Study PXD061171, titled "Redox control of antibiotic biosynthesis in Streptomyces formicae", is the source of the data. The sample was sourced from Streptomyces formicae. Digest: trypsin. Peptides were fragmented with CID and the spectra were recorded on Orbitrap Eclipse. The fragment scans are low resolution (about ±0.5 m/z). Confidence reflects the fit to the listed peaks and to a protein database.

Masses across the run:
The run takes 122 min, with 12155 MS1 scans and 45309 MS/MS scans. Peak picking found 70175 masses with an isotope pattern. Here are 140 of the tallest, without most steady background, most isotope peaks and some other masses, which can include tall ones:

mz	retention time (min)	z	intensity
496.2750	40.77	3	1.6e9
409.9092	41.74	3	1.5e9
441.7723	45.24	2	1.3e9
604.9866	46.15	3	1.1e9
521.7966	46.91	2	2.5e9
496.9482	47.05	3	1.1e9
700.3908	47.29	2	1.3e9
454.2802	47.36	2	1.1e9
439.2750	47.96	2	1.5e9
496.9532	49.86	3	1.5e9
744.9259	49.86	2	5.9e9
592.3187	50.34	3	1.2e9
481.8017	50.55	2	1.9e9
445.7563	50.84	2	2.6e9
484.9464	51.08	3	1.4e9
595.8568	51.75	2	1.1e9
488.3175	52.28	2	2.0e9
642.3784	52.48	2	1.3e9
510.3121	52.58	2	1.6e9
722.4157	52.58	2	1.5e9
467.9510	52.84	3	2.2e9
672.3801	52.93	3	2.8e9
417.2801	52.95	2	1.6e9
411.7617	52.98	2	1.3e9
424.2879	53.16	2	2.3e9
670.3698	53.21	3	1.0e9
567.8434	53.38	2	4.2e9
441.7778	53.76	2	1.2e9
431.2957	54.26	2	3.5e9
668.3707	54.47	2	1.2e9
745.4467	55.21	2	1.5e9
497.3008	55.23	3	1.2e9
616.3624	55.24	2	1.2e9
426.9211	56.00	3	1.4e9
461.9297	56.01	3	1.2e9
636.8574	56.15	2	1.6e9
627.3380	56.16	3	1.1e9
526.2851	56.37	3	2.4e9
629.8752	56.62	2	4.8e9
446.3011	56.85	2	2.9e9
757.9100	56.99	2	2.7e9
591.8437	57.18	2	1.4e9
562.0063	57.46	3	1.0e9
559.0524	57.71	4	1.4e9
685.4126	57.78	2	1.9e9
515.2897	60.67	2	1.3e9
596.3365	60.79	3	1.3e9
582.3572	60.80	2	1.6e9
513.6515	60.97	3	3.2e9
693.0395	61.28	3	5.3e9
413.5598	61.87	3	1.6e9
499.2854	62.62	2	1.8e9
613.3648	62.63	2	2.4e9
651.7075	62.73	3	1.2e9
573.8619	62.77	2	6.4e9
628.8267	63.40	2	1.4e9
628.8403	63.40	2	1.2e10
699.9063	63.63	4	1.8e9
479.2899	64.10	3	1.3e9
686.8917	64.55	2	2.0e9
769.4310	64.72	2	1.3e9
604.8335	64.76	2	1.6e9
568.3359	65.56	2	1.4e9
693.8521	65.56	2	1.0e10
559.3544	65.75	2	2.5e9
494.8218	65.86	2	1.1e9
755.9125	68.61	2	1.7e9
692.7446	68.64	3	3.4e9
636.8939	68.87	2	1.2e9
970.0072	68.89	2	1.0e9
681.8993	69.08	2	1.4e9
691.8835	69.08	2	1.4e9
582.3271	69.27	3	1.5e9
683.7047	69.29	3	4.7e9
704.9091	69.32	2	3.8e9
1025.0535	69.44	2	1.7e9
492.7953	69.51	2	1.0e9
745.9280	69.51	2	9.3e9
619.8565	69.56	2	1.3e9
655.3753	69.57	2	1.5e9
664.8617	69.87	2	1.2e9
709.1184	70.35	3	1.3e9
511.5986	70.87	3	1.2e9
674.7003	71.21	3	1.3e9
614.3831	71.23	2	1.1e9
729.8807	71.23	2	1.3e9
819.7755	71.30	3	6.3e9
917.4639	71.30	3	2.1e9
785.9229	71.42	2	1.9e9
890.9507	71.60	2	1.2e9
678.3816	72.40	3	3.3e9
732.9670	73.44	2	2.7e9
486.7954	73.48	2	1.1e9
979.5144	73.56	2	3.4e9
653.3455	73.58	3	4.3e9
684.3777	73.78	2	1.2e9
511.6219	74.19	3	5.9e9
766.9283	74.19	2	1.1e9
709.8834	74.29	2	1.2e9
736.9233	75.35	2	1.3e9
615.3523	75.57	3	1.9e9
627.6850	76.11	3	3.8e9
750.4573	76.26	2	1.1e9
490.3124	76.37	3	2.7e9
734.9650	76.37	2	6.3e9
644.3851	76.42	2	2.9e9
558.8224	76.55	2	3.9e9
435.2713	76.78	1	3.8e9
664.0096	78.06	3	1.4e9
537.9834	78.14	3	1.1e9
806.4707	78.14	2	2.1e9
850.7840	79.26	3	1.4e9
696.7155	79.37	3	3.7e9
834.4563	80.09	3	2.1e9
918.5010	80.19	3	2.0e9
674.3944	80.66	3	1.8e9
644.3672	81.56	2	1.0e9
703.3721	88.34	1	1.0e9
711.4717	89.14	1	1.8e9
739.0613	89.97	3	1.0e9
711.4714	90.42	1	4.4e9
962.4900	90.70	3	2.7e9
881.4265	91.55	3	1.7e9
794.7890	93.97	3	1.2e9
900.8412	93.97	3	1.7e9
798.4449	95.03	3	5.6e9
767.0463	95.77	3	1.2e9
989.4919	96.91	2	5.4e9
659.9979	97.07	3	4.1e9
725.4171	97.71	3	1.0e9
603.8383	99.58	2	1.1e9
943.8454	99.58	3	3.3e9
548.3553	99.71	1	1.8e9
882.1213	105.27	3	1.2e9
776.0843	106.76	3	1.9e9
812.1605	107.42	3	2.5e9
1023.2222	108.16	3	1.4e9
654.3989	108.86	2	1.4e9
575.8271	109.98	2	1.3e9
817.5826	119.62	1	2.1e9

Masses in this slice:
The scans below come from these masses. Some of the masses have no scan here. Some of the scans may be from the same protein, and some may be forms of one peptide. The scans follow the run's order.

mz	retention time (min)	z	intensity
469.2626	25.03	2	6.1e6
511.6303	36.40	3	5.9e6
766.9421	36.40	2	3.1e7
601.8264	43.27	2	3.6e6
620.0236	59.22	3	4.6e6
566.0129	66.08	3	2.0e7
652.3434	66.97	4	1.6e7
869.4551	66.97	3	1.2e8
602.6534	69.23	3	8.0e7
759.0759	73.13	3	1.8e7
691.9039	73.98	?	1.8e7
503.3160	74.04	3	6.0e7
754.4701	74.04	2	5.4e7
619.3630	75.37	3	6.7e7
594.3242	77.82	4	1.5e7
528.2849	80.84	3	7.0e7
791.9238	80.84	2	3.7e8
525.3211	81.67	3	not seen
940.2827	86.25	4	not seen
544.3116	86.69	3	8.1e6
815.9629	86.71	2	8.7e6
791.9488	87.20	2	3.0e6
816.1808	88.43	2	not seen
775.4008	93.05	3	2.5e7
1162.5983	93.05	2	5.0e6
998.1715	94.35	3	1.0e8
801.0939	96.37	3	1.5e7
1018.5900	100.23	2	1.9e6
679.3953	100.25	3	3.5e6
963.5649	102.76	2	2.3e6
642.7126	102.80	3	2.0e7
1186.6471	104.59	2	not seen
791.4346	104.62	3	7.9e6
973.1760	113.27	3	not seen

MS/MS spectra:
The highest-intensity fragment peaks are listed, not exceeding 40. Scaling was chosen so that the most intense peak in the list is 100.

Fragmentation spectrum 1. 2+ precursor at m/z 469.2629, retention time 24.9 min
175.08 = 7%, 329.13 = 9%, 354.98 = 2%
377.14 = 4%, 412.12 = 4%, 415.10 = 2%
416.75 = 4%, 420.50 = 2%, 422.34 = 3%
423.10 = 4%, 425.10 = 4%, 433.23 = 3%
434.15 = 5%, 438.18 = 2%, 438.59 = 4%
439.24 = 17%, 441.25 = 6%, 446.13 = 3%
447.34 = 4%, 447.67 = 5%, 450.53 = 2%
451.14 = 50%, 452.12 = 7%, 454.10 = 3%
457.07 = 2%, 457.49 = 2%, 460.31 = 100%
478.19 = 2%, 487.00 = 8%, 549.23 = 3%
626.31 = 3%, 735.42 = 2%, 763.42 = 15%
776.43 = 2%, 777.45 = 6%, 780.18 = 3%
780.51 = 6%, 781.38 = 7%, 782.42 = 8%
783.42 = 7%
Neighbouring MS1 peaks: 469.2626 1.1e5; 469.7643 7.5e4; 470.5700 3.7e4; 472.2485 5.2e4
Proposed sequence: unidentified

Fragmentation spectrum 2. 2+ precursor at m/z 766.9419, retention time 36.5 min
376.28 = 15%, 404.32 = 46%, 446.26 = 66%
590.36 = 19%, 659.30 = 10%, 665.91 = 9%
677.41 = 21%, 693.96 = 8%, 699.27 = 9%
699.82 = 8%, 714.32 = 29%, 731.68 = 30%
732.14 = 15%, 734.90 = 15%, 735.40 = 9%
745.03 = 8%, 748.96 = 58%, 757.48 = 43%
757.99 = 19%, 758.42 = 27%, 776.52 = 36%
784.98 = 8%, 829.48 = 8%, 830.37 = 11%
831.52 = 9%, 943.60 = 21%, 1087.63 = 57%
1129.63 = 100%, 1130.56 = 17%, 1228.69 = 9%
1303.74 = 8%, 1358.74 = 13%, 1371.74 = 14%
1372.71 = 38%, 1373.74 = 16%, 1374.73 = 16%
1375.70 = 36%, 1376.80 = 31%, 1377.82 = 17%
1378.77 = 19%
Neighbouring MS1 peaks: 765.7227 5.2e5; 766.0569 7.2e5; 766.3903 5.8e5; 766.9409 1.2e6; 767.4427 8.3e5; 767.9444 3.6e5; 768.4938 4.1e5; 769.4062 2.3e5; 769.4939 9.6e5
Proposed sequence: (tmtpro)-VWSVPVDTAVR, 0.99
Fragment assignments: 446.26 y4; 757.48 y7; 943.60 y9; 1129.63 y10; 404.32 b1; 590.36 b2; 677.41 b3; 776.52 b4; 1087.63 b7; 1358.74 b10; 659.30 b3-H2O; 376.28 a1; 757.99 precursor-H2O++; 1130.56 y10 isotope

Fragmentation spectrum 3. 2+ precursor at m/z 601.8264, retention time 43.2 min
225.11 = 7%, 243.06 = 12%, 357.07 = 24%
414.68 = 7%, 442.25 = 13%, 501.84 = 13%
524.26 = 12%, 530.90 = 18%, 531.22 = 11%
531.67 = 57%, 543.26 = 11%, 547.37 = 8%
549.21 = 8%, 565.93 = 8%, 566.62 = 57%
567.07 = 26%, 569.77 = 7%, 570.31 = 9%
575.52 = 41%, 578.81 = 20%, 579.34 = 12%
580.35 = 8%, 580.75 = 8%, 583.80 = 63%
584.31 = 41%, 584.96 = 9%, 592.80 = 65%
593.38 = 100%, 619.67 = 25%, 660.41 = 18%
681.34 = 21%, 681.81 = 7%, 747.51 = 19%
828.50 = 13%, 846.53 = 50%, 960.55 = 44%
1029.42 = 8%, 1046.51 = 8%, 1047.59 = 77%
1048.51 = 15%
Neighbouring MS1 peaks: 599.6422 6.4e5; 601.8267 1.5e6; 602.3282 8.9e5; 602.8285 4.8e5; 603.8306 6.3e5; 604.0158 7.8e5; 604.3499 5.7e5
Proposed sequence: (tmtpro)-AGNLSVNSH, 0.99
Fragment assignments: 243.06 y2; 357.07 y3; 543.26 y5; 414.68 y8++; 547.37 b3; 660.41 b4; 747.51 b5; 846.53 b6; 960.55 b7; 1047.59 b8; 225.11 y2-H2O; 828.50 b6-H2O; 592.80 precursor-H2O++; 1048.51 b8 isotope

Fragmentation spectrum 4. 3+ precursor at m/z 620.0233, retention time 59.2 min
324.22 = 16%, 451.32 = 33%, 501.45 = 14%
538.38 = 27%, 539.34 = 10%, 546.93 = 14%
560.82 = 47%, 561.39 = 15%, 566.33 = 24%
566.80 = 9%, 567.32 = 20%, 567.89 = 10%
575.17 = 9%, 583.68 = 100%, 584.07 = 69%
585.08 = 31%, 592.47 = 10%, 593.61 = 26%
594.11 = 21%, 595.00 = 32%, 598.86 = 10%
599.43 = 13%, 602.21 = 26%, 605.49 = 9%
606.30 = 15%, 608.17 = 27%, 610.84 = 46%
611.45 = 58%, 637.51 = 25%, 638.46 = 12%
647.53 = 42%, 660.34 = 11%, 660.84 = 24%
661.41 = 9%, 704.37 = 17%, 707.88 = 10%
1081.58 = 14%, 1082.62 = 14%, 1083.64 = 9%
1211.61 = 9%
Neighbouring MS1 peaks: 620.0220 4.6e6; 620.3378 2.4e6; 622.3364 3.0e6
Proposed sequence: (tmtpro)-ALGTTTTC(cam)TPVK(tmtpro), 0.90
Fragment assignments: 451.32 y1; 647.53 y3; 704.37 b11++; 324.22 y3++ or b4++; 546.93 b8-H2O++ or y7-H2O++; 606.30 b9++ or y8++; 1211.61 b9 or y8

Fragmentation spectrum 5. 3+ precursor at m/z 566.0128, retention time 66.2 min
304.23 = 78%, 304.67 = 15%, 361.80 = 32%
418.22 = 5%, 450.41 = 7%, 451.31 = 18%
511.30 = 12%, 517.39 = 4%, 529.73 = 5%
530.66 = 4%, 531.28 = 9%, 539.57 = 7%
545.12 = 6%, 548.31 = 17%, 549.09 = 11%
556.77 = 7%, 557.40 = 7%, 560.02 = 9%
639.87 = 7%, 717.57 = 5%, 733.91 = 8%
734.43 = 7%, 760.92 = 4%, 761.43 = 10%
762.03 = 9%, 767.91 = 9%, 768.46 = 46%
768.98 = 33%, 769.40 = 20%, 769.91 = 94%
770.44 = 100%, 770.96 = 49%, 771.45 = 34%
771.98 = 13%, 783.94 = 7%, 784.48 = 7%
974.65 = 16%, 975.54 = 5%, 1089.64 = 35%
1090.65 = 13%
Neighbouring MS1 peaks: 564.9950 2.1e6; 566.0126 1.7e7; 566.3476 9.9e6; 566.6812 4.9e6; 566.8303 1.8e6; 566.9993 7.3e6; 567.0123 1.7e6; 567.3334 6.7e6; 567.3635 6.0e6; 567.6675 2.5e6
Proposed sequence: (tmtpro)-LVSLAADDK(tmtpro)R, 0.99
Fragment assignments: 304.23 y2++; 361.80 y3++; 639.87 y9++; 418.22 b1; 517.39 b2; 717.57 b4; 974.65 b7; 1089.64 b8; 761.43 b9++; 560.02 precursor-H2O+++; 975.54 b7 isotope; 1090.65 b8 isotope

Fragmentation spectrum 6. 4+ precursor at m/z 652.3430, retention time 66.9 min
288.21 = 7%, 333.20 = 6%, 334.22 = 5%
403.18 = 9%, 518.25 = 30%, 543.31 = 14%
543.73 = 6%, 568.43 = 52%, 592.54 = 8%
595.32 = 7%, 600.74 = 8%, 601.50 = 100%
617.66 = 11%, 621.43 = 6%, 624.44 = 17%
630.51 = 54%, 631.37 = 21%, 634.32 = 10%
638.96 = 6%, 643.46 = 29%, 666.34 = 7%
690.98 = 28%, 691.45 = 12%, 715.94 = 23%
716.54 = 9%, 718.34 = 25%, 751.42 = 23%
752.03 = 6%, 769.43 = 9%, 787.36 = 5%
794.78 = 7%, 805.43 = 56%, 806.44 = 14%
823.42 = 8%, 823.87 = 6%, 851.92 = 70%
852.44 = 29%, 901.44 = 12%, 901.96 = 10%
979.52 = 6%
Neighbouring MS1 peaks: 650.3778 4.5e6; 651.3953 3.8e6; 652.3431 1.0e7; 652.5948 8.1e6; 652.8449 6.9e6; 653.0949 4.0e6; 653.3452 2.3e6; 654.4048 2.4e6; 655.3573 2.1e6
Proposed sequence: (tmtpro)-GVC(cam)AATDRPVVASGGVSSLDDLR, 0.99
Fragment assignments: 288.21 y2; 403.18 y3; 518.25 y4; 631.37 y5; 718.34 y6; 805.43 y7; 543.31 y16+++; 621.43 b3; 979.52 b7; 568.43 b8++; 666.34 b10++; 715.94 b11++; 751.42 b12++; 794.78 b13++; 823.42 b14++; 851.92 b15++; 901.44 b16++; 787.36 y7-H2O; 806.44 y7 isotope

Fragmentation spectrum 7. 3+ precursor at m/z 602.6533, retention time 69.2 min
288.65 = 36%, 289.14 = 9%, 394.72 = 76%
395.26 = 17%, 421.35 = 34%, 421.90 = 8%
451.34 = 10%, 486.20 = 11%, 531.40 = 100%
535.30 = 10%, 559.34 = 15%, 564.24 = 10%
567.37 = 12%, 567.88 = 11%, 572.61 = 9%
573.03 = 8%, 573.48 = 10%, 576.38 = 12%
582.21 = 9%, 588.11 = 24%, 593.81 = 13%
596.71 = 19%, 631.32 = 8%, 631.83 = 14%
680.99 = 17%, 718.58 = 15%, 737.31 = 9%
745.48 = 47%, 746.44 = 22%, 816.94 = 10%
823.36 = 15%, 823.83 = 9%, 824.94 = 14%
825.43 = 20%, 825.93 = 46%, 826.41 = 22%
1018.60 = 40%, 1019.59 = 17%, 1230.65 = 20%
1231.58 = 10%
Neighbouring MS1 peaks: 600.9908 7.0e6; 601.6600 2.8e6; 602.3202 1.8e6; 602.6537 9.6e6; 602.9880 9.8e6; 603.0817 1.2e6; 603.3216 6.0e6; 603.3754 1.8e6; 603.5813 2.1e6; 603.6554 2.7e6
Proposed sequence: (tmtpro)-RDPDTGDWLLTGR, 0.99
Fragment assignments: 745.48 y6; 1018.60 y9; 567.37 y10++; 1230.65 y11; 576.38 b2; 288.65 b2++; 394.72 b4++; 531.40 b7++; 680.99 b9++; 737.31 b10++; 421.90 y7-H2O++; 559.34 y5 or b2-NH3; 596.71 precursor-H2O+++; 746.44 y6 isotope; 1019.59 y9 isotope; 1231.58 y11 isotope

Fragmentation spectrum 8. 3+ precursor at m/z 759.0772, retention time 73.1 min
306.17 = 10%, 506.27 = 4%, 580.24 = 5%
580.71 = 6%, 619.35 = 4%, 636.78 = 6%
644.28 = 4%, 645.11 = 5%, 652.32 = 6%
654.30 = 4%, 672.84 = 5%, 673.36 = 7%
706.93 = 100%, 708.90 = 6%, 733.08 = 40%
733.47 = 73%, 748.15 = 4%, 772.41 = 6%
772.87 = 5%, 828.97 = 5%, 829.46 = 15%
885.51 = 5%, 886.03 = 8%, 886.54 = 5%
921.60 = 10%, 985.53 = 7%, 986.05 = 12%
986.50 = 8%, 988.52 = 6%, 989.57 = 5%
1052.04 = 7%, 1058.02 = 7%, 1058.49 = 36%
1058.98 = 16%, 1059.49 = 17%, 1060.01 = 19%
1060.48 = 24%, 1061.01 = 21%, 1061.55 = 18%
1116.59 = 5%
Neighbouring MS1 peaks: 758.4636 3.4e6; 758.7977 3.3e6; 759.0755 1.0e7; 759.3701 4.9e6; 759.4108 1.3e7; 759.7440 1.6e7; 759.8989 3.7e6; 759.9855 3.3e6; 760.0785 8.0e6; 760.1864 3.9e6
Proposed sequence: (tmtpro)-LRQEAQEQGAQLIAEMR, 0.90
Fragment assignments: 306.17 y2; 506.27 y4; 619.35 y5; 988.52 y9; 1116.59 y10; 644.28 b8++; 672.84 b9++; 772.41 b11++; 828.97 b12++; 985.53 b15++; 989.57 y9 isotope

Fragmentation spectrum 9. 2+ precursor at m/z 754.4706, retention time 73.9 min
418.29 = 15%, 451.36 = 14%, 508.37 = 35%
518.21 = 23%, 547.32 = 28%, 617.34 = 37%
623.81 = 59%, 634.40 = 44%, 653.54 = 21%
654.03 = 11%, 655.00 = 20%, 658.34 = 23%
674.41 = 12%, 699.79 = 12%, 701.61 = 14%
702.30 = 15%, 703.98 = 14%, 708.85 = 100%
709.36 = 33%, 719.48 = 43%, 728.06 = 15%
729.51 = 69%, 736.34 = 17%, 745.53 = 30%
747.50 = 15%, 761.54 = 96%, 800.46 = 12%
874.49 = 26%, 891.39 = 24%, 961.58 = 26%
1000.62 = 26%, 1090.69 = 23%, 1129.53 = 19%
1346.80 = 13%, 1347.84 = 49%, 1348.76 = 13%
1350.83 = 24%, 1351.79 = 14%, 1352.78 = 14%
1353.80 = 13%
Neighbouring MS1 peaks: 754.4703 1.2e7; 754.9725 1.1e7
Proposed sequence: (tmtpro)-LESLPGVGK(tmtpro), 0.99
Fragment assignments: 451.36 y1; 508.37 y2; 761.54 y5; 874.49 y6; 961.58 y7; 1090.69 y8; 418.29 b1; 547.32 b2; 634.40 b3; 747.50 b4; 1000.62 b7; 729.51 b4-H2O; 745.53 precursor-H2O++

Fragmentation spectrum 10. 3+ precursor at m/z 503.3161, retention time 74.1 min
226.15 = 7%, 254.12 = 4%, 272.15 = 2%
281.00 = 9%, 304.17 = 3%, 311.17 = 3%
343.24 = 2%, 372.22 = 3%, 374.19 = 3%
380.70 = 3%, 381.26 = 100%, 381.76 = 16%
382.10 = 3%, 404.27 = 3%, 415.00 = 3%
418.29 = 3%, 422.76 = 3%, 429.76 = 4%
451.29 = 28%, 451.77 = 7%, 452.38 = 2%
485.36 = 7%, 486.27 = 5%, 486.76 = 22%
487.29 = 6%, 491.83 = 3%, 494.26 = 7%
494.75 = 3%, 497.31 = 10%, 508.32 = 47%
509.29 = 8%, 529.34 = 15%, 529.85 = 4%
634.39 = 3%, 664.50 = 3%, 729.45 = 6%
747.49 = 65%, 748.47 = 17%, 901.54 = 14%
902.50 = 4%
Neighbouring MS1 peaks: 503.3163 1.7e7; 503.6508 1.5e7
Same neutral mass as scan 9, in a different charge state and at about the same time. Recurring here: scan 9's b1, b3, b4, y1 and y2.
Proposed sequence: (tmtpro)-LESLPGVGK(tmtpro), 0.99
Fragment assignments: 451.29 y1; 226.15 y1++; 508.32 y2; 664.50 y4; 381.26 y5++; 418.29 b1; 634.39 b3; 747.49 b4; 422.76 b5++; 901.54 b6; 729.45 b4-H2O; 491.83 b7-H2O++; 529.34 b8++ or b2-H2O; 497.31 precursor-H2O+++; 509.29 y2 isotope; 748.47 b4 isotope; 902.50 b6 isotope

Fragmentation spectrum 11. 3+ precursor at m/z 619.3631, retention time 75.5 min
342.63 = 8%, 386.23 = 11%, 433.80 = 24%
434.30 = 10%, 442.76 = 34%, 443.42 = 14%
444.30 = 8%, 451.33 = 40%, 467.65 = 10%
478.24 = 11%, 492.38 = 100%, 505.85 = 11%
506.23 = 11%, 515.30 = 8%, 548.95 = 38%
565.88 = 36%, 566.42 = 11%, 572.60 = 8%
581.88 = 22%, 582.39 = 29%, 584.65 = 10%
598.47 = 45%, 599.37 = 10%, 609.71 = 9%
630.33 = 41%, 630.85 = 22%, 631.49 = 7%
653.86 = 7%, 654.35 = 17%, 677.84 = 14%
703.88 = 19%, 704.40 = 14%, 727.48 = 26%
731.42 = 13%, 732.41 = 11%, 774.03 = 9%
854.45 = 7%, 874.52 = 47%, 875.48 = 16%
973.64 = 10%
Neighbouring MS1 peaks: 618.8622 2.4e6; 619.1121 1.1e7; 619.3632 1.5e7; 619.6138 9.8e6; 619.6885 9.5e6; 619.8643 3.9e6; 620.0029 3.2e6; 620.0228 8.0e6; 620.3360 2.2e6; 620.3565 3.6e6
Proposed sequence: no peptide assigned

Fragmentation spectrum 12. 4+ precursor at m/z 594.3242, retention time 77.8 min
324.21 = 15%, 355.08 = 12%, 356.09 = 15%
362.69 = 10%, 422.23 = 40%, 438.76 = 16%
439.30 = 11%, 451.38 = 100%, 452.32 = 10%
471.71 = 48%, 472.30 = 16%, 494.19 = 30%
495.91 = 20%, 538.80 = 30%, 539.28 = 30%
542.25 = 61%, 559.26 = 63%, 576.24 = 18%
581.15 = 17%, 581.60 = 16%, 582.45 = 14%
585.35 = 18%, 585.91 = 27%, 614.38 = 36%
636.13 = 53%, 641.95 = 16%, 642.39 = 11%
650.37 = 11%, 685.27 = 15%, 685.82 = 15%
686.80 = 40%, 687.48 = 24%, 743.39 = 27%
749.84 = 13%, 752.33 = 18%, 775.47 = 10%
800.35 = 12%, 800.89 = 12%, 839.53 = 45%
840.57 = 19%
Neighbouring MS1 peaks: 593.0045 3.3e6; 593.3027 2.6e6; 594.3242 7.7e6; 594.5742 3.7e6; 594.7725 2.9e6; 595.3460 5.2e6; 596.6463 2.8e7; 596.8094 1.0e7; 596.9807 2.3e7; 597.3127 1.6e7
Proposed sequence: (tmtpro)-AEAAQTEAQSVLEQYK(tmtpro), 0.99
Fragment assignments: 451.38 y1; 614.38 y2; 542.25 y6++; 585.91 y7++; 685.27 y9++; 749.84 y10++; 800.35 y11++; 576.24 b3; 775.47 b5; 538.80 b8++; 752.33 b12++; 686.80 b11-H2O++; 452.32 y1 isotope

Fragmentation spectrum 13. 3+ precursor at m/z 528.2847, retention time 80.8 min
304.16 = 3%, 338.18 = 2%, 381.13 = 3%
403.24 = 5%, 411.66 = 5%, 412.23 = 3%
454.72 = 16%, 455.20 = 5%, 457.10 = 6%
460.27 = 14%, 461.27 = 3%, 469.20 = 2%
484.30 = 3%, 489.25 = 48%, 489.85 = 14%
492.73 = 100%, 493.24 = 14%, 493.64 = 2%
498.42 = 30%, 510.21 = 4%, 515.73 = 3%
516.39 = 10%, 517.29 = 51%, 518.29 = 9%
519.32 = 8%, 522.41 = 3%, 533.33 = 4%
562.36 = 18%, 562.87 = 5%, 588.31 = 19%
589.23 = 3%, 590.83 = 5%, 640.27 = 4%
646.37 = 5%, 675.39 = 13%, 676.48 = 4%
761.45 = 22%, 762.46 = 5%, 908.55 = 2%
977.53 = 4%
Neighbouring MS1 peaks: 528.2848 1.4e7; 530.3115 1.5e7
Proposed sequence: (tmtpro)-DLLDFSAGGVER, 0.99
Fragment assignments: 304.16 y2; 403.24 y3; 460.27 y4; 517.29 y5; 588.31 y6; 675.39 y7; 338.18 y7++; 411.66 y8++; 469.20 y9++; 533.33 b2; 646.37 b3; 761.45 b4; 908.55 b5; 454.72 b5++; 498.42 b6++; 562.36 b8++; 590.83 b9++; 640.27 b10++; 977.53 b6-H2O; 489.25 b6-H2O++; 461.27 y4 isotope; 518.29 y5 isotope; 589.23 y6 isotope; 676.48 y7 isotope; 762.46 b4 isotope

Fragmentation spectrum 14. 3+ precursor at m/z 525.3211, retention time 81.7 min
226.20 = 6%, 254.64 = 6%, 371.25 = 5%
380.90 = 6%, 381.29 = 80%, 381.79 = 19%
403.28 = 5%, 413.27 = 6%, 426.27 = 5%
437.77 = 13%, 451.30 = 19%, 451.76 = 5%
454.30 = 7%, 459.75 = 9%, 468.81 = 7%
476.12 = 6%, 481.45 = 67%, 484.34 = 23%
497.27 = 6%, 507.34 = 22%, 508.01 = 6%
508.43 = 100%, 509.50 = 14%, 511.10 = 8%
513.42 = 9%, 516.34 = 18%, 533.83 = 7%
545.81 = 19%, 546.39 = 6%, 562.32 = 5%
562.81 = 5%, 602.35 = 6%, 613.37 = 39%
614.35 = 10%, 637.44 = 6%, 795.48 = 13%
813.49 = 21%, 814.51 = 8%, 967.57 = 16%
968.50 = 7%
Against scan 9, the neutral mass is about 66.01 Da heavier. Shared peaks include scan 9's y1 and y2. Moved by the same mass: scan 9's b1 to 484.34 (b5 here), b2 to 613.37 (b6 here), b4 to 813.49 (b8 here).
Proposed sequence: VSALLESLPGVGK(tmtpro), 0.99
Fragment assignments: 451.30 y1; 226.20 y1++; 508.43 y2; 254.64 y2++; 381.29 y5++; 437.77 y6++; 481.45 y7++; 545.81 y8++; 602.35 y9++; 371.25 b4; 484.34 b5; 613.37 b6; 813.49 b8; 967.57 b10; 533.83 b11++; 562.32 b12++; 795.48 b8-H2O; 509.50 y2 isotope; 614.35 b6 isotope; 814.51 b8 isotope; 968.50 b10 isotope

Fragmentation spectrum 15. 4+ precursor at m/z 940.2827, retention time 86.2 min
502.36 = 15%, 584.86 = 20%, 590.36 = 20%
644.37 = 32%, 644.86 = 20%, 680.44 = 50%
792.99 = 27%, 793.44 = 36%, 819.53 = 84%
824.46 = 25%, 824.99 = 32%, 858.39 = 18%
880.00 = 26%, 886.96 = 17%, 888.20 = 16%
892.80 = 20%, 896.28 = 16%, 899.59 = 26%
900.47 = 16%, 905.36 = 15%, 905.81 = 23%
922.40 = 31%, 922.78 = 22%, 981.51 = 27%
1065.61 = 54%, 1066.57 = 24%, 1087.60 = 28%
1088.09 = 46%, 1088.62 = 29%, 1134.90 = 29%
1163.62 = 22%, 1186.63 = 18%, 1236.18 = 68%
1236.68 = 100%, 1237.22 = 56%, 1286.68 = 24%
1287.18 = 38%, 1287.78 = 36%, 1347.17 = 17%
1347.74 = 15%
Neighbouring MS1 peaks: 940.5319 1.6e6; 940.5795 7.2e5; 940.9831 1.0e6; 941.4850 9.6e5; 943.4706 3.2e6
Proposed sequence: (tmtpro)-LTAPGDITLTPDAYNINVSK(tmtpro)PISTDTK(tmtpro), 0.90
Fragment assignments: 1065.61 y7; 792.99 y9++; 899.59 y11++; 1236.68 y17++; 824.46 y17+++; 1287.18 y18++; 590.36 b3; 1186.63 b9; 1287.78 b10; 981.51 b16++; 1087.60 b18++; 1347.17 b20++; 858.39 y18+++ or b14-H2O++; 1066.57 y7 isotope

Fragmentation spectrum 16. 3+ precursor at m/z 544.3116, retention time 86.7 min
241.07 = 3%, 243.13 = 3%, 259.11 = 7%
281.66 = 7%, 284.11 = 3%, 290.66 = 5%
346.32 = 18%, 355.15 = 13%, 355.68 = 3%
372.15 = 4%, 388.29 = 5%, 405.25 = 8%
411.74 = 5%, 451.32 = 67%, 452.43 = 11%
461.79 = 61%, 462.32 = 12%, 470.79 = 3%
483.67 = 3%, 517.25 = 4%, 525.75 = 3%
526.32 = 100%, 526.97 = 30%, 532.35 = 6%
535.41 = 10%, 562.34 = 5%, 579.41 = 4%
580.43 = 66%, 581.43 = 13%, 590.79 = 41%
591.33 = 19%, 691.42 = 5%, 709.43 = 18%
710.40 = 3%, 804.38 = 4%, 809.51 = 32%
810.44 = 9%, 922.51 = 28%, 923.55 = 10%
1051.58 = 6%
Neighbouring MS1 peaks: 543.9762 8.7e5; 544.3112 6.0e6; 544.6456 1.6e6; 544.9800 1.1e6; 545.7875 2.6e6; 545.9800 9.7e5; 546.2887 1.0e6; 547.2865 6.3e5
Proposed sequence: (tmtpro)-FLDELEEK(tmtpro), 0.99
Fragment assignments: 451.32 y1; 580.43 y2; 290.66 y2++; 709.43 y3; 355.15 y3++; 411.74 y4++; 809.51 b4; 405.25 b4++; 922.51 b5; 461.79 b5++; 1051.58 b6; 526.32 b6++; 562.34 y2-H2O; 691.42 y3-H2O; 590.79 b7++ or y7++; 452.43 y1 isotope; 581.43 y2 isotope; 710.40 y3 isotope; 810.44 b4 isotope; 923.55 b5 isotope

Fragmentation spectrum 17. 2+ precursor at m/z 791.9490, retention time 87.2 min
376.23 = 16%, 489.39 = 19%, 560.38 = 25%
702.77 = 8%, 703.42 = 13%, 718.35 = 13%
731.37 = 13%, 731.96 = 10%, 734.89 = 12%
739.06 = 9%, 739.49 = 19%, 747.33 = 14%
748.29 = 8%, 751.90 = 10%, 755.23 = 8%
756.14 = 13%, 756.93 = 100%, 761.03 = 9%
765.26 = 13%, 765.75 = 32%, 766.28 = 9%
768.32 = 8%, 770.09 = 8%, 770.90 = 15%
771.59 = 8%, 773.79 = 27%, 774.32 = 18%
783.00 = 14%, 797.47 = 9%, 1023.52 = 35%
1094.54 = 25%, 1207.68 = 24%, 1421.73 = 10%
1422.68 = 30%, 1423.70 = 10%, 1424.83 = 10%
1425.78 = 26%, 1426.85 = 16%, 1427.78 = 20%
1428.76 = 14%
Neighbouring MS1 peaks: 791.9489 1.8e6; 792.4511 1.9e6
Proposed sequence: (tmtpro)-AIAPEIQAYFR, 0.90
Fragment assignments: 797.47 y6; 1023.52 y8; 1094.54 y9; 1207.68 y10; 376.23 b1; 489.39 b2; 560.38 b3; 783.00 precursor-H2O++

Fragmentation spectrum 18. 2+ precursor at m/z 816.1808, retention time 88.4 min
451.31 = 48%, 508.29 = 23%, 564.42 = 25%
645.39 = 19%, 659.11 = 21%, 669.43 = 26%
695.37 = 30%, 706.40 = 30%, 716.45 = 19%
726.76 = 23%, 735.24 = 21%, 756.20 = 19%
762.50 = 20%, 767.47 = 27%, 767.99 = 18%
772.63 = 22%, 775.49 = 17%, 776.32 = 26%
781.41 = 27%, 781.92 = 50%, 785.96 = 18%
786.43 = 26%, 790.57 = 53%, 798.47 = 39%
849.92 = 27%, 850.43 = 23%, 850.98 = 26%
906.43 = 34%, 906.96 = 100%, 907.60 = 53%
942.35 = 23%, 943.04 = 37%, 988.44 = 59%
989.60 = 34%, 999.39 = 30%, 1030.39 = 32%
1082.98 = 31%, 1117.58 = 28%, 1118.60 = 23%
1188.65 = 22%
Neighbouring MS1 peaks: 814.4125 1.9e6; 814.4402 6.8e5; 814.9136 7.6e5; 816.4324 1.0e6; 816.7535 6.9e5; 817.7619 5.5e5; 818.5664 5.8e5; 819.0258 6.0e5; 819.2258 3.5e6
Proposed sequence: none found

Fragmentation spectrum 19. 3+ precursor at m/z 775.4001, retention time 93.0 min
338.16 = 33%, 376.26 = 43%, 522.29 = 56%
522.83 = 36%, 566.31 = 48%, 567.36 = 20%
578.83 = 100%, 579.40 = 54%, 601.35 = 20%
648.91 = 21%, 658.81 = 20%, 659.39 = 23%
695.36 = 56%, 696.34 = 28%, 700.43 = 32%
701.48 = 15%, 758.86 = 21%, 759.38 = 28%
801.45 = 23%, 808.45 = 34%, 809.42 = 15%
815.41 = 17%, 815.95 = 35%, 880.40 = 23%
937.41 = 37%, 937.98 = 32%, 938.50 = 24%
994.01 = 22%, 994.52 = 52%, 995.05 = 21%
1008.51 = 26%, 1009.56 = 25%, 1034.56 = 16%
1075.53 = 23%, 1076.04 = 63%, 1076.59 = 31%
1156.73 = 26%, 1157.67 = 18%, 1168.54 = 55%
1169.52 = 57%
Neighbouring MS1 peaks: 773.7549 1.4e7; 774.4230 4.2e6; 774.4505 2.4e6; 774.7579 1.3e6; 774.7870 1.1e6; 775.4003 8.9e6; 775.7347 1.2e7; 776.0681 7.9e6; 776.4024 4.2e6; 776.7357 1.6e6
Proposed sequence: (tmtpro)-APQVTNQLC(cam)AEIEDLYR, 0.99
Fragment assignments: 338.16 y2; 566.31 y4; 695.36 y5; 808.45 y6; 1008.51 y8; 1168.54 y9; 376.26 b1; 601.35 b3; 700.43 b4; 801.45 b5; 1156.73 b8; 578.83 b8++; 658.81 b9++; 759.38 b11++; 815.41 b12++; 880.40 b13++; 994.01 b15++; 1076.04 b16++; 937.41 y7 or b14++; 567.36 y4 isotope; 696.34 y5 isotope; 701.48 b4 isotope; 809.42 y6 isotope; 1157.67 b8 isotope

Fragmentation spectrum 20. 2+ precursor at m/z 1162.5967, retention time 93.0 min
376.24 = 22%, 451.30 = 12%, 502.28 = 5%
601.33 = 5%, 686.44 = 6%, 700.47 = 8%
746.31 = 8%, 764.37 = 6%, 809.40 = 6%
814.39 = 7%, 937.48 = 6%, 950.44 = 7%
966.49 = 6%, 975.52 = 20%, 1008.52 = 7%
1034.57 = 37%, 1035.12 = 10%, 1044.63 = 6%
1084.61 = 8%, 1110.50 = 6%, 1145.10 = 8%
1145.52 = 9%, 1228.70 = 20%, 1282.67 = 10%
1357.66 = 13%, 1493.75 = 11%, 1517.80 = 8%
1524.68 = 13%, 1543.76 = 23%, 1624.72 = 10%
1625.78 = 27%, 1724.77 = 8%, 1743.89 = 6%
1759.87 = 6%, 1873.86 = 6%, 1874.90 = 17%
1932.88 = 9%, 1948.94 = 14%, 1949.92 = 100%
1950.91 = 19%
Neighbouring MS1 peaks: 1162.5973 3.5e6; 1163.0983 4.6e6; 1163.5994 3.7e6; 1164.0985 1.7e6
Same neutral mass as scan 19, in a different charge state and at about the same time. Recurring here: that scan's b1, b3, b4 and y8.
Proposed sequence: (tmtpro)-APQVTNQLC(cam)AEIEDLYR, 0.90
Fragment assignments: 451.30 y3; 937.48 y7; 1008.52 y8; 1624.72 y13; 1948.94 y16; 376.24 b1; 601.33 b3; 700.47 b4; 1873.86 b14

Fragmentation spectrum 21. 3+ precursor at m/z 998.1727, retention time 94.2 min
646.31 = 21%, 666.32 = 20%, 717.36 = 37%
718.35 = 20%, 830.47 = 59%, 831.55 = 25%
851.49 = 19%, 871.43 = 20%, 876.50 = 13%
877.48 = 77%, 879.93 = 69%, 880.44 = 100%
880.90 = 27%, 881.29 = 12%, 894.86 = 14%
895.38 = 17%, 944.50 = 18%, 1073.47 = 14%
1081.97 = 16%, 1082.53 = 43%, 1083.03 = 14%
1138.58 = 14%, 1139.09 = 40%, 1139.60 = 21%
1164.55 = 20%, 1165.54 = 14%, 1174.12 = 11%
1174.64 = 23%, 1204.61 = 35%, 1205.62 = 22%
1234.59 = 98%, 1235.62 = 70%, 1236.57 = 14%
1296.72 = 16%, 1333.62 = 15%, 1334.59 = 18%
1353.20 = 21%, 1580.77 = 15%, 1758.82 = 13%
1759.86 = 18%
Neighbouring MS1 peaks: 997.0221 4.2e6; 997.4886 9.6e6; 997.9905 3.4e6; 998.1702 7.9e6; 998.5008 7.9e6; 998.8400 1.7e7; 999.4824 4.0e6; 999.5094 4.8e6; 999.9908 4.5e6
Proposed sequence: unidentified

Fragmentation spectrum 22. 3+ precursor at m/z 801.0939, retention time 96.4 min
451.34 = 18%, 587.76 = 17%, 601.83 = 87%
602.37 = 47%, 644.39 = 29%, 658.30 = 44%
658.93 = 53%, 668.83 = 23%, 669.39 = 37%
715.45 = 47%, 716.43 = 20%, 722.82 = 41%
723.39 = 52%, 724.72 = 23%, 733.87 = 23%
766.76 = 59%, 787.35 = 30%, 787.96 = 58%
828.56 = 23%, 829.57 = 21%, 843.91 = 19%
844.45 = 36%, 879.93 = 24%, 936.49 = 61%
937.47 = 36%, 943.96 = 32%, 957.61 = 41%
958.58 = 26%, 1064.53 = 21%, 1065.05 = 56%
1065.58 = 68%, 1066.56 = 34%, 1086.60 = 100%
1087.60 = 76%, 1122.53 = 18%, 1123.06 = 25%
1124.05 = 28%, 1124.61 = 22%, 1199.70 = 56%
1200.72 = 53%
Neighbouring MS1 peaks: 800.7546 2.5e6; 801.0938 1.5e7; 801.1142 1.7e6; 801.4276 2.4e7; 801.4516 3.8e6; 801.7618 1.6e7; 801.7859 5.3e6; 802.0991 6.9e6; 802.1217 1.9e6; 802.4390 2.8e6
Proposed sequence: (tmtpro)-FAAQVDEHLEELAQLEVR, 0.99
Fragment assignments: 644.39 y5; 715.45 y6; 828.56 y7; 957.61 y8; 1086.60 y9; 1199.70 y10; 668.83 y11++; 733.87 y12++; 936.49 b6; 1065.58 b7; 601.83 b8++; 658.30 b9++; 722.82 b10++; 787.35 b11++; 843.91 b12++; 879.93 b13++; 943.96 b14++; 1064.53 b16++; 716.43 y6 isotope; 937.47 b6 isotope; 958.58 y8 isotope; 1066.56 b7 isotope; 1087.60 y9 isotope; 1200.72 y10 isotope

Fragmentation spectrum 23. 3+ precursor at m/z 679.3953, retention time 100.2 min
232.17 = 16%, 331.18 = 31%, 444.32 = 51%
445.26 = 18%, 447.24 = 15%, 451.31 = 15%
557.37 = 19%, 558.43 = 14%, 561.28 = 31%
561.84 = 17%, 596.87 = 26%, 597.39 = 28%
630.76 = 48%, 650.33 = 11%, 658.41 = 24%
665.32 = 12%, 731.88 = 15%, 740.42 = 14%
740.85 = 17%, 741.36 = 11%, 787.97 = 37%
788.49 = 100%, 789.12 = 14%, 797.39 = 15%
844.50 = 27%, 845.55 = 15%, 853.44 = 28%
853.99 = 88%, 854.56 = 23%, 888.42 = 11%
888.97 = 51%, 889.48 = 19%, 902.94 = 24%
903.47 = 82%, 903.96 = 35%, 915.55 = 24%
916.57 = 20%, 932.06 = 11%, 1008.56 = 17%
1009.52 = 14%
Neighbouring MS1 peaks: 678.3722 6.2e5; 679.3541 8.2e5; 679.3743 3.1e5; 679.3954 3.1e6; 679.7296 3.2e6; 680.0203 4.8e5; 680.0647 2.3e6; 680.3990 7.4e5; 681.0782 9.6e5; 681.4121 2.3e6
Proposed sequence: (tmtpro)-VFVSGVDIADATLIVGR, 0.99
Fragment assignments: 232.17 y2; 331.18 y3; 444.32 y4; 557.37 y5; 658.41 y6; 844.50 y8; 915.55 y9; 1008.56 b7; 561.28 b8++; 596.87 b9++; 740.42 b12++; 853.99 b14++; 903.47 b15++; 787.97 b13-H2O++; 650.33 b3 or y13++; 445.26 y4 isotope; 845.55 y8 isotope

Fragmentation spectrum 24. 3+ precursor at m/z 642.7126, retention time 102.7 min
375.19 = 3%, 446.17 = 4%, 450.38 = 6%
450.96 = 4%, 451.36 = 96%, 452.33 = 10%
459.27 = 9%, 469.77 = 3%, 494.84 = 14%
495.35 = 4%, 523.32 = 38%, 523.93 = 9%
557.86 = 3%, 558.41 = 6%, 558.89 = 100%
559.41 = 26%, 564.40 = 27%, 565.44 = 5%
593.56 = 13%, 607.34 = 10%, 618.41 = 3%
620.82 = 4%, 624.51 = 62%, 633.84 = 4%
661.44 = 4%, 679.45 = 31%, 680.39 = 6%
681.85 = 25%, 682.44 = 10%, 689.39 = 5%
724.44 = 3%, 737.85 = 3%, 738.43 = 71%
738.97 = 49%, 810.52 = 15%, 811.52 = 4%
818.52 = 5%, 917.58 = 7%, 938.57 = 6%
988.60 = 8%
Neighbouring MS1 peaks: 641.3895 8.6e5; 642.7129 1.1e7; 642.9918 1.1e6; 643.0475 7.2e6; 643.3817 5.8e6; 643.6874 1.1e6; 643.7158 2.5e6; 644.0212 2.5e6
Proposed sequence: (tmtpro)-SLIAEVAGAMDIK(tmtpro), 0.99
Fragment assignments: 451.36 y1; 564.40 y2; 679.45 y3; 810.52 y4; 938.57 y6; 469.77 y6++; 618.41 b3; 689.39 b4; 818.52 b5; 917.58 b6; 459.27 b6++; 988.60 b7; 494.84 b7++; 523.32 b8++; 558.89 b9++; 624.51 b10++; 681.85 b11++; 738.43 b12++; 450.38 b6-H2O++; 452.33 y1 isotope; 565.44 y2 isotope; 680.39 y3 isotope; 811.52 y4 isotope

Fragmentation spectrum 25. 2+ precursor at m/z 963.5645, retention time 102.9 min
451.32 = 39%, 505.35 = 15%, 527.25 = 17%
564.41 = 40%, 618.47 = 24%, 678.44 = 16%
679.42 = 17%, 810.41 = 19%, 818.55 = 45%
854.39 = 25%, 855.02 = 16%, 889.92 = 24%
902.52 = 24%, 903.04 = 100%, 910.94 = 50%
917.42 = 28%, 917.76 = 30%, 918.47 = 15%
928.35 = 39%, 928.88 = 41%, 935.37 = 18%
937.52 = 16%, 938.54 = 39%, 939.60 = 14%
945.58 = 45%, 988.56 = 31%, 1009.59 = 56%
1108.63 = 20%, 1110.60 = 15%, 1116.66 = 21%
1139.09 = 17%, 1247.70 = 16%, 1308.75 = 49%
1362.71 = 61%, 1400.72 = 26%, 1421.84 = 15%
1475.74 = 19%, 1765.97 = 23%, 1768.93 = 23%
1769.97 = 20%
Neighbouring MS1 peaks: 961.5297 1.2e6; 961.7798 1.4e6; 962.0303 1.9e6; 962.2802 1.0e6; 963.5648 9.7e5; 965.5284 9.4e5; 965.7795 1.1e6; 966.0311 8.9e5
The same neutral mass as scan 24, in a different charge state and at about the same time. Recurring here: scan 24's b3, b5, b7, y1, y2, y3, y4 and y6.
Proposed sequence: (tmtpro)-SLIAEVAGAMDIK(tmtpro), 0.99
Fragment assignments: 451.32 y1; 564.41 y2; 679.42 y3; 810.41 y4; 938.54 y6; 1009.59 y7; 1108.63 y8; 1308.75 y10; 1421.84 y11; 505.35 b2; 618.47 b3; 818.55 b5; 988.56 b7; 1116.66 b9; 1247.70 b10; 1362.71 b11; 1475.74 b12; 939.60 y6 isotope

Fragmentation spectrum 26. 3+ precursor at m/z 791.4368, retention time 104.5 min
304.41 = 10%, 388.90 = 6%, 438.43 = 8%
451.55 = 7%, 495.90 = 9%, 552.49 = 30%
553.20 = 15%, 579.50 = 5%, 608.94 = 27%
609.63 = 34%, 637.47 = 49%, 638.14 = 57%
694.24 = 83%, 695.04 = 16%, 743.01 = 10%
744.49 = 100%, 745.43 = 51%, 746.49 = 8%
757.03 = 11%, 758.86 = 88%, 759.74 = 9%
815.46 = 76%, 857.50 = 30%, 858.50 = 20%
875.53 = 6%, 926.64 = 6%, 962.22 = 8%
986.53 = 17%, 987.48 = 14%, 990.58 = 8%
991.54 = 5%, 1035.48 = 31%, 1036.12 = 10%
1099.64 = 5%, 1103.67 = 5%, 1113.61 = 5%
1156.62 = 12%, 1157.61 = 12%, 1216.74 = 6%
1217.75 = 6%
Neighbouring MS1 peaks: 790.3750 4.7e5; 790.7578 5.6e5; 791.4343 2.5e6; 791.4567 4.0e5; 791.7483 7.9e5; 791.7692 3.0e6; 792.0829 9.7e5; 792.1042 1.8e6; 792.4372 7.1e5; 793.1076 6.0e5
Proposed sequence: (tmtpro)-VTEAAVDLLGLELPDDIRE, 0.99
Fragment assignments: 304.41 y2; 744.49 y6; 857.50 y7; 986.53 y8; 1099.64 y9; 1156.62 y10; 388.90 b5++; 875.53 b6; 438.43 b6++; 990.58 b7; 495.90 b7++; 1103.67 b8; 552.49 b8++; 1216.74 b9; 608.94 b9++; 637.47 b10++; 694.24 b11++; 758.86 b12++; 815.46 b13++; 1035.48 b17++; 1113.61 b18++; 745.43 y6 isotope; 858.50 y7 isotope; 991.54 b7 isotope; 1217.75 b9 isotope

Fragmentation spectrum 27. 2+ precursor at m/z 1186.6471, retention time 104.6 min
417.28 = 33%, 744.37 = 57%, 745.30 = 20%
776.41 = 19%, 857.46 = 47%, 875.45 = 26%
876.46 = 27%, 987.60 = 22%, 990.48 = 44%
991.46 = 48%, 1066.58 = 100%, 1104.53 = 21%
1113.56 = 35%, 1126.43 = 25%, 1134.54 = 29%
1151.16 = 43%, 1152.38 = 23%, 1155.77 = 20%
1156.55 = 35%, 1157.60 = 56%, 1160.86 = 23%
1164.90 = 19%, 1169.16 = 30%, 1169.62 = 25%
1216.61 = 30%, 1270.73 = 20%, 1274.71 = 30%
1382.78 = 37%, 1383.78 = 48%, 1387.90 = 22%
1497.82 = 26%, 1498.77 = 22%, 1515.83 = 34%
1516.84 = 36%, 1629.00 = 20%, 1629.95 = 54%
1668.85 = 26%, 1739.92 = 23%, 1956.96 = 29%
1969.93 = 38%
Same neutral mass as scan 26, in a different charge state and at about the same time. Shared peaks include scan 26's b6, b7, b9, y6, y7 and y10.
Proposed sequence: (tmtpro)-VTEAAVDLLGLELPDDIRE, 0.90
Fragment assignments: 417.28 y3; 744.37 y6; 857.46 y7; 1156.55 y10; 1382.78 y12; 1497.82 y13; 776.41 b5; 875.45 b6; 990.48 b7; 1216.61 b9; 1515.83 b12; 1629.00 b13; 745.30 y6 isotope; 1498.77 y13 isotope; 1516.84 b12 isotope

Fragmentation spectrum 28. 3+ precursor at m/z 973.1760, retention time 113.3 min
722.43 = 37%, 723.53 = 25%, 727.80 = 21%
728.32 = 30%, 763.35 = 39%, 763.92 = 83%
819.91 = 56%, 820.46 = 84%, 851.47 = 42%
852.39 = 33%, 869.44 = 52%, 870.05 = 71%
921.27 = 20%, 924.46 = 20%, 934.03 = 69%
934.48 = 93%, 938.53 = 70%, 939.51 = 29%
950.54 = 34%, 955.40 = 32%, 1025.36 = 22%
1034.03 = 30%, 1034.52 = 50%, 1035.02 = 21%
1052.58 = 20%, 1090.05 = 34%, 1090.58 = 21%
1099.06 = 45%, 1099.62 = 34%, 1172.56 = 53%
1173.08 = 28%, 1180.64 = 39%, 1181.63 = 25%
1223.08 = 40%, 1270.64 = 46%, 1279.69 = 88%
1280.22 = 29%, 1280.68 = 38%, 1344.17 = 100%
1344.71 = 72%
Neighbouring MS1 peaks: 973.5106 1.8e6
Proposed sequence: (tmtpro)-HGLDALELGDEAIVEISEFTLEGR, 0.99
Fragment assignments: 722.43 y6; 851.47 y7; 938.53 y8; 1180.64 y10; 1279.69 y11; 727.80 b11++; 763.35 b12++; 819.91 b13++; 869.44 b14++; 934.48 b15++; 1034.03 b17++; 1099.06 b18++; 1172.56 b19++; 1223.08 b20++; 1344.17 b22++; 1025.36 b17-H2O++; 1181.63 y10 isotope

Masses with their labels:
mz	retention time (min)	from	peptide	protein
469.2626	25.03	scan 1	unlabelled	-
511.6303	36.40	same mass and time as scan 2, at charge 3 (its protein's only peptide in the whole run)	(tmtpro)-VWSVPVDTAVR	Nitrogen regulatory protein P-II (A0A291QGZ7) (rests on one peptide)
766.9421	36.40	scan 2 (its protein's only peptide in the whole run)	(tmtpro)-VWSVPVDTAVR	Nitrogen regulatory protein P-II (A0A291QGZ7) (rests on one peptide)
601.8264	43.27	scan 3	(tmtpro)-AGNLSVNSH	Aldehyde dehydrogenase in hypothetical Actinobacterial gene cluster (A0A291Q4K5)
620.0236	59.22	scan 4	(tmtpro)-ALGTTTTC(cam)TPVK(tmtpro)	Gram-positive cocci surface proteins LPxTG domain-containing protein (A0A291Q9Q1)
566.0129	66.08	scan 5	(tmtpro)-LVSLAADDK(tmtpro)R	L-O-lysylphosphatidylglycerol synthase (A0A291Q6K3)
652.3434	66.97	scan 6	(tmtpro)-GVC(cam)AATDRPVVASGGVSSLDDLR	priA
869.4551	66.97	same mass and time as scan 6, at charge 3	(tmtpro)-GVC(cam)AATDRPVVASGGVSSLDDLR	priA
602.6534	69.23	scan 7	(tmtpro)-RDPDTGDWLLTGR	Butyryl-CoA dehydrogenase (A0A291QA75)
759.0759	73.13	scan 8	(tmtpro)-LRQEAQEQGAQLIAEMR	atpF
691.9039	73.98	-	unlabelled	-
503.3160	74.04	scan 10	(tmtpro)-LESLPGVGK(tmtpro)	Integration host factor (A0A291Q3H5)
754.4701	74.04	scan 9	(tmtpro)-LESLPGVGK(tmtpro)	Integration host factor (A0A291Q3H5)
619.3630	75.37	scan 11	unlabelled	-
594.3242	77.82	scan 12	(tmtpro)-AEAAQTEAQSVLEQYK(tmtpro)	atpF
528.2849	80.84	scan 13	(tmtpro)-DLLDFSAGGVER	Aldehyde dehydrogenase in hypothetical Actinobacterial gene cluster (A0A291Q4K5)
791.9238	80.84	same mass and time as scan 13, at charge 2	(tmtpro)-DLLDFSAGGVER	Aldehyde dehydrogenase in hypothetical Actinobacterial gene cluster (A0A291Q4K5)
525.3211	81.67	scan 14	VSALLESLPGVGK(tmtpro)	Integration host factor (A0A291Q3H5)
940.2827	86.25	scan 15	(tmtpro)-LTAPGDITLTPDAYNINVSK(tmtpro)PISTDTK(tmtpro)	Gram-positive cocci surface proteins LPxTG domain-containing protein (A0A291Q9Q1)
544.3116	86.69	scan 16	(tmtpro)-FLDELEEK(tmtpro)	atpF
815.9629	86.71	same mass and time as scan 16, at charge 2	(tmtpro)-FLDELEEK(tmtpro)	atpF
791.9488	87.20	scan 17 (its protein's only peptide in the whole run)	(tmtpro)-AIAPEIQAYFR	Zinc transport protein ZntB (A0A291Q660) (rests on one peptide)
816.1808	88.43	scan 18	unlabelled	-
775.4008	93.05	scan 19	(tmtpro)-APQVTNQLC(cam)AEIEDLYR	Uncharacterized protein (A0A291Q325)
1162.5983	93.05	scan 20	(tmtpro)-APQVTNQLC(cam)AEIEDLYR	Uncharacterized protein (A0A291Q325)
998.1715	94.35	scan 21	unlabelled	-
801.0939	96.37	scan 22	(tmtpro)-FAAQVDEHLEELAQLEVR	Aldehyde dehydrogenase in hypothetical Actinobacterial gene cluster (A0A291Q4K5)
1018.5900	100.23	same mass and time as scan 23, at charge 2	(tmtpro)-VFVSGVDIADATLIVGR	Butyryl-CoA dehydrogenase (A0A291QA75)
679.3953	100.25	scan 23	(tmtpro)-VFVSGVDIADATLIVGR	Butyryl-CoA dehydrogenase (A0A291QA75)
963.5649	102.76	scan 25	(tmtpro)-SLIAEVAGAMDIK(tmtpro)	priA
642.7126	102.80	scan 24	(tmtpro)-SLIAEVAGAMDIK(tmtpro)	priA
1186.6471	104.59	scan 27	(tmtpro)-VTEAAVDLLGLELPDDIRE	Uncharacterized protein (A0A291Q325)
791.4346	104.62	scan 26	(tmtpro)-VTEAAVDLLGLELPDDIRE	Uncharacterized protein (A0A291Q325)
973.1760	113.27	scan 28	(tmtpro)-HGLDALELGDEAIVEISEFTLEGR	L-O-lysylphosphatidylglycerol synthase (A0A291Q6K3)

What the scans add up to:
- Scans 3, 13 and 22: 3 peptides of Aldehyde dehydrogenase in hypothetical Actinobacterial gene cluster (KY5_1407c, A0A291Q4K5). These scans cover residues 53-70, 88-99 and 401-409 of its 450 residues.
- Scans 4 and 15: 2 peptides of Gram-positive cocci surface proteins LPxTG domain-containing protein (KY5_3228c, A0A291Q9Q1). These scans cover residues 139-165 and 357-368 of its 454 residues.
- Scans 5 and 28: 2 peptides of L-O-lysylphosphatidylglycerol synthase (KY5_2160, A0A291Q6K3). These scans cover residues 194-203 and 340-363 of its 588 residues.
- Scans 6, 24 and 25: 2 peptides of Phosphoribosyl isomerase A (priA, A0A291Q6C7). These scans cover residues 65-77 and 184-206 of its 242 residues.
- Scans 7 and 23: 2 peptides of Butyryl-CoA dehydrogenase (KY5_3581c, A0A291QA75). These scans cover residues 155-167 and 169-185 of its 400 residues.
- Scans 8, 12 and 16: 3 peptides of ATP synthase subunit b (atpF, A0A291QGD3). These scans cover residues 64-79, 92-108 and 170-177 of its 182 residues.
- Scans 9, 10 and 14: 2 peptides of Integration host factor (KY5_1263c, A0A291Q3H5). These scans cover residues 57-69 of its 107 residues.
- Scans 19, 20, 26 and 27: 2 peptides of Uncharacterized protein (KY5_0905c, A0A291Q325). These scans cover residues 217-235 and 362-378 of its 467 residues.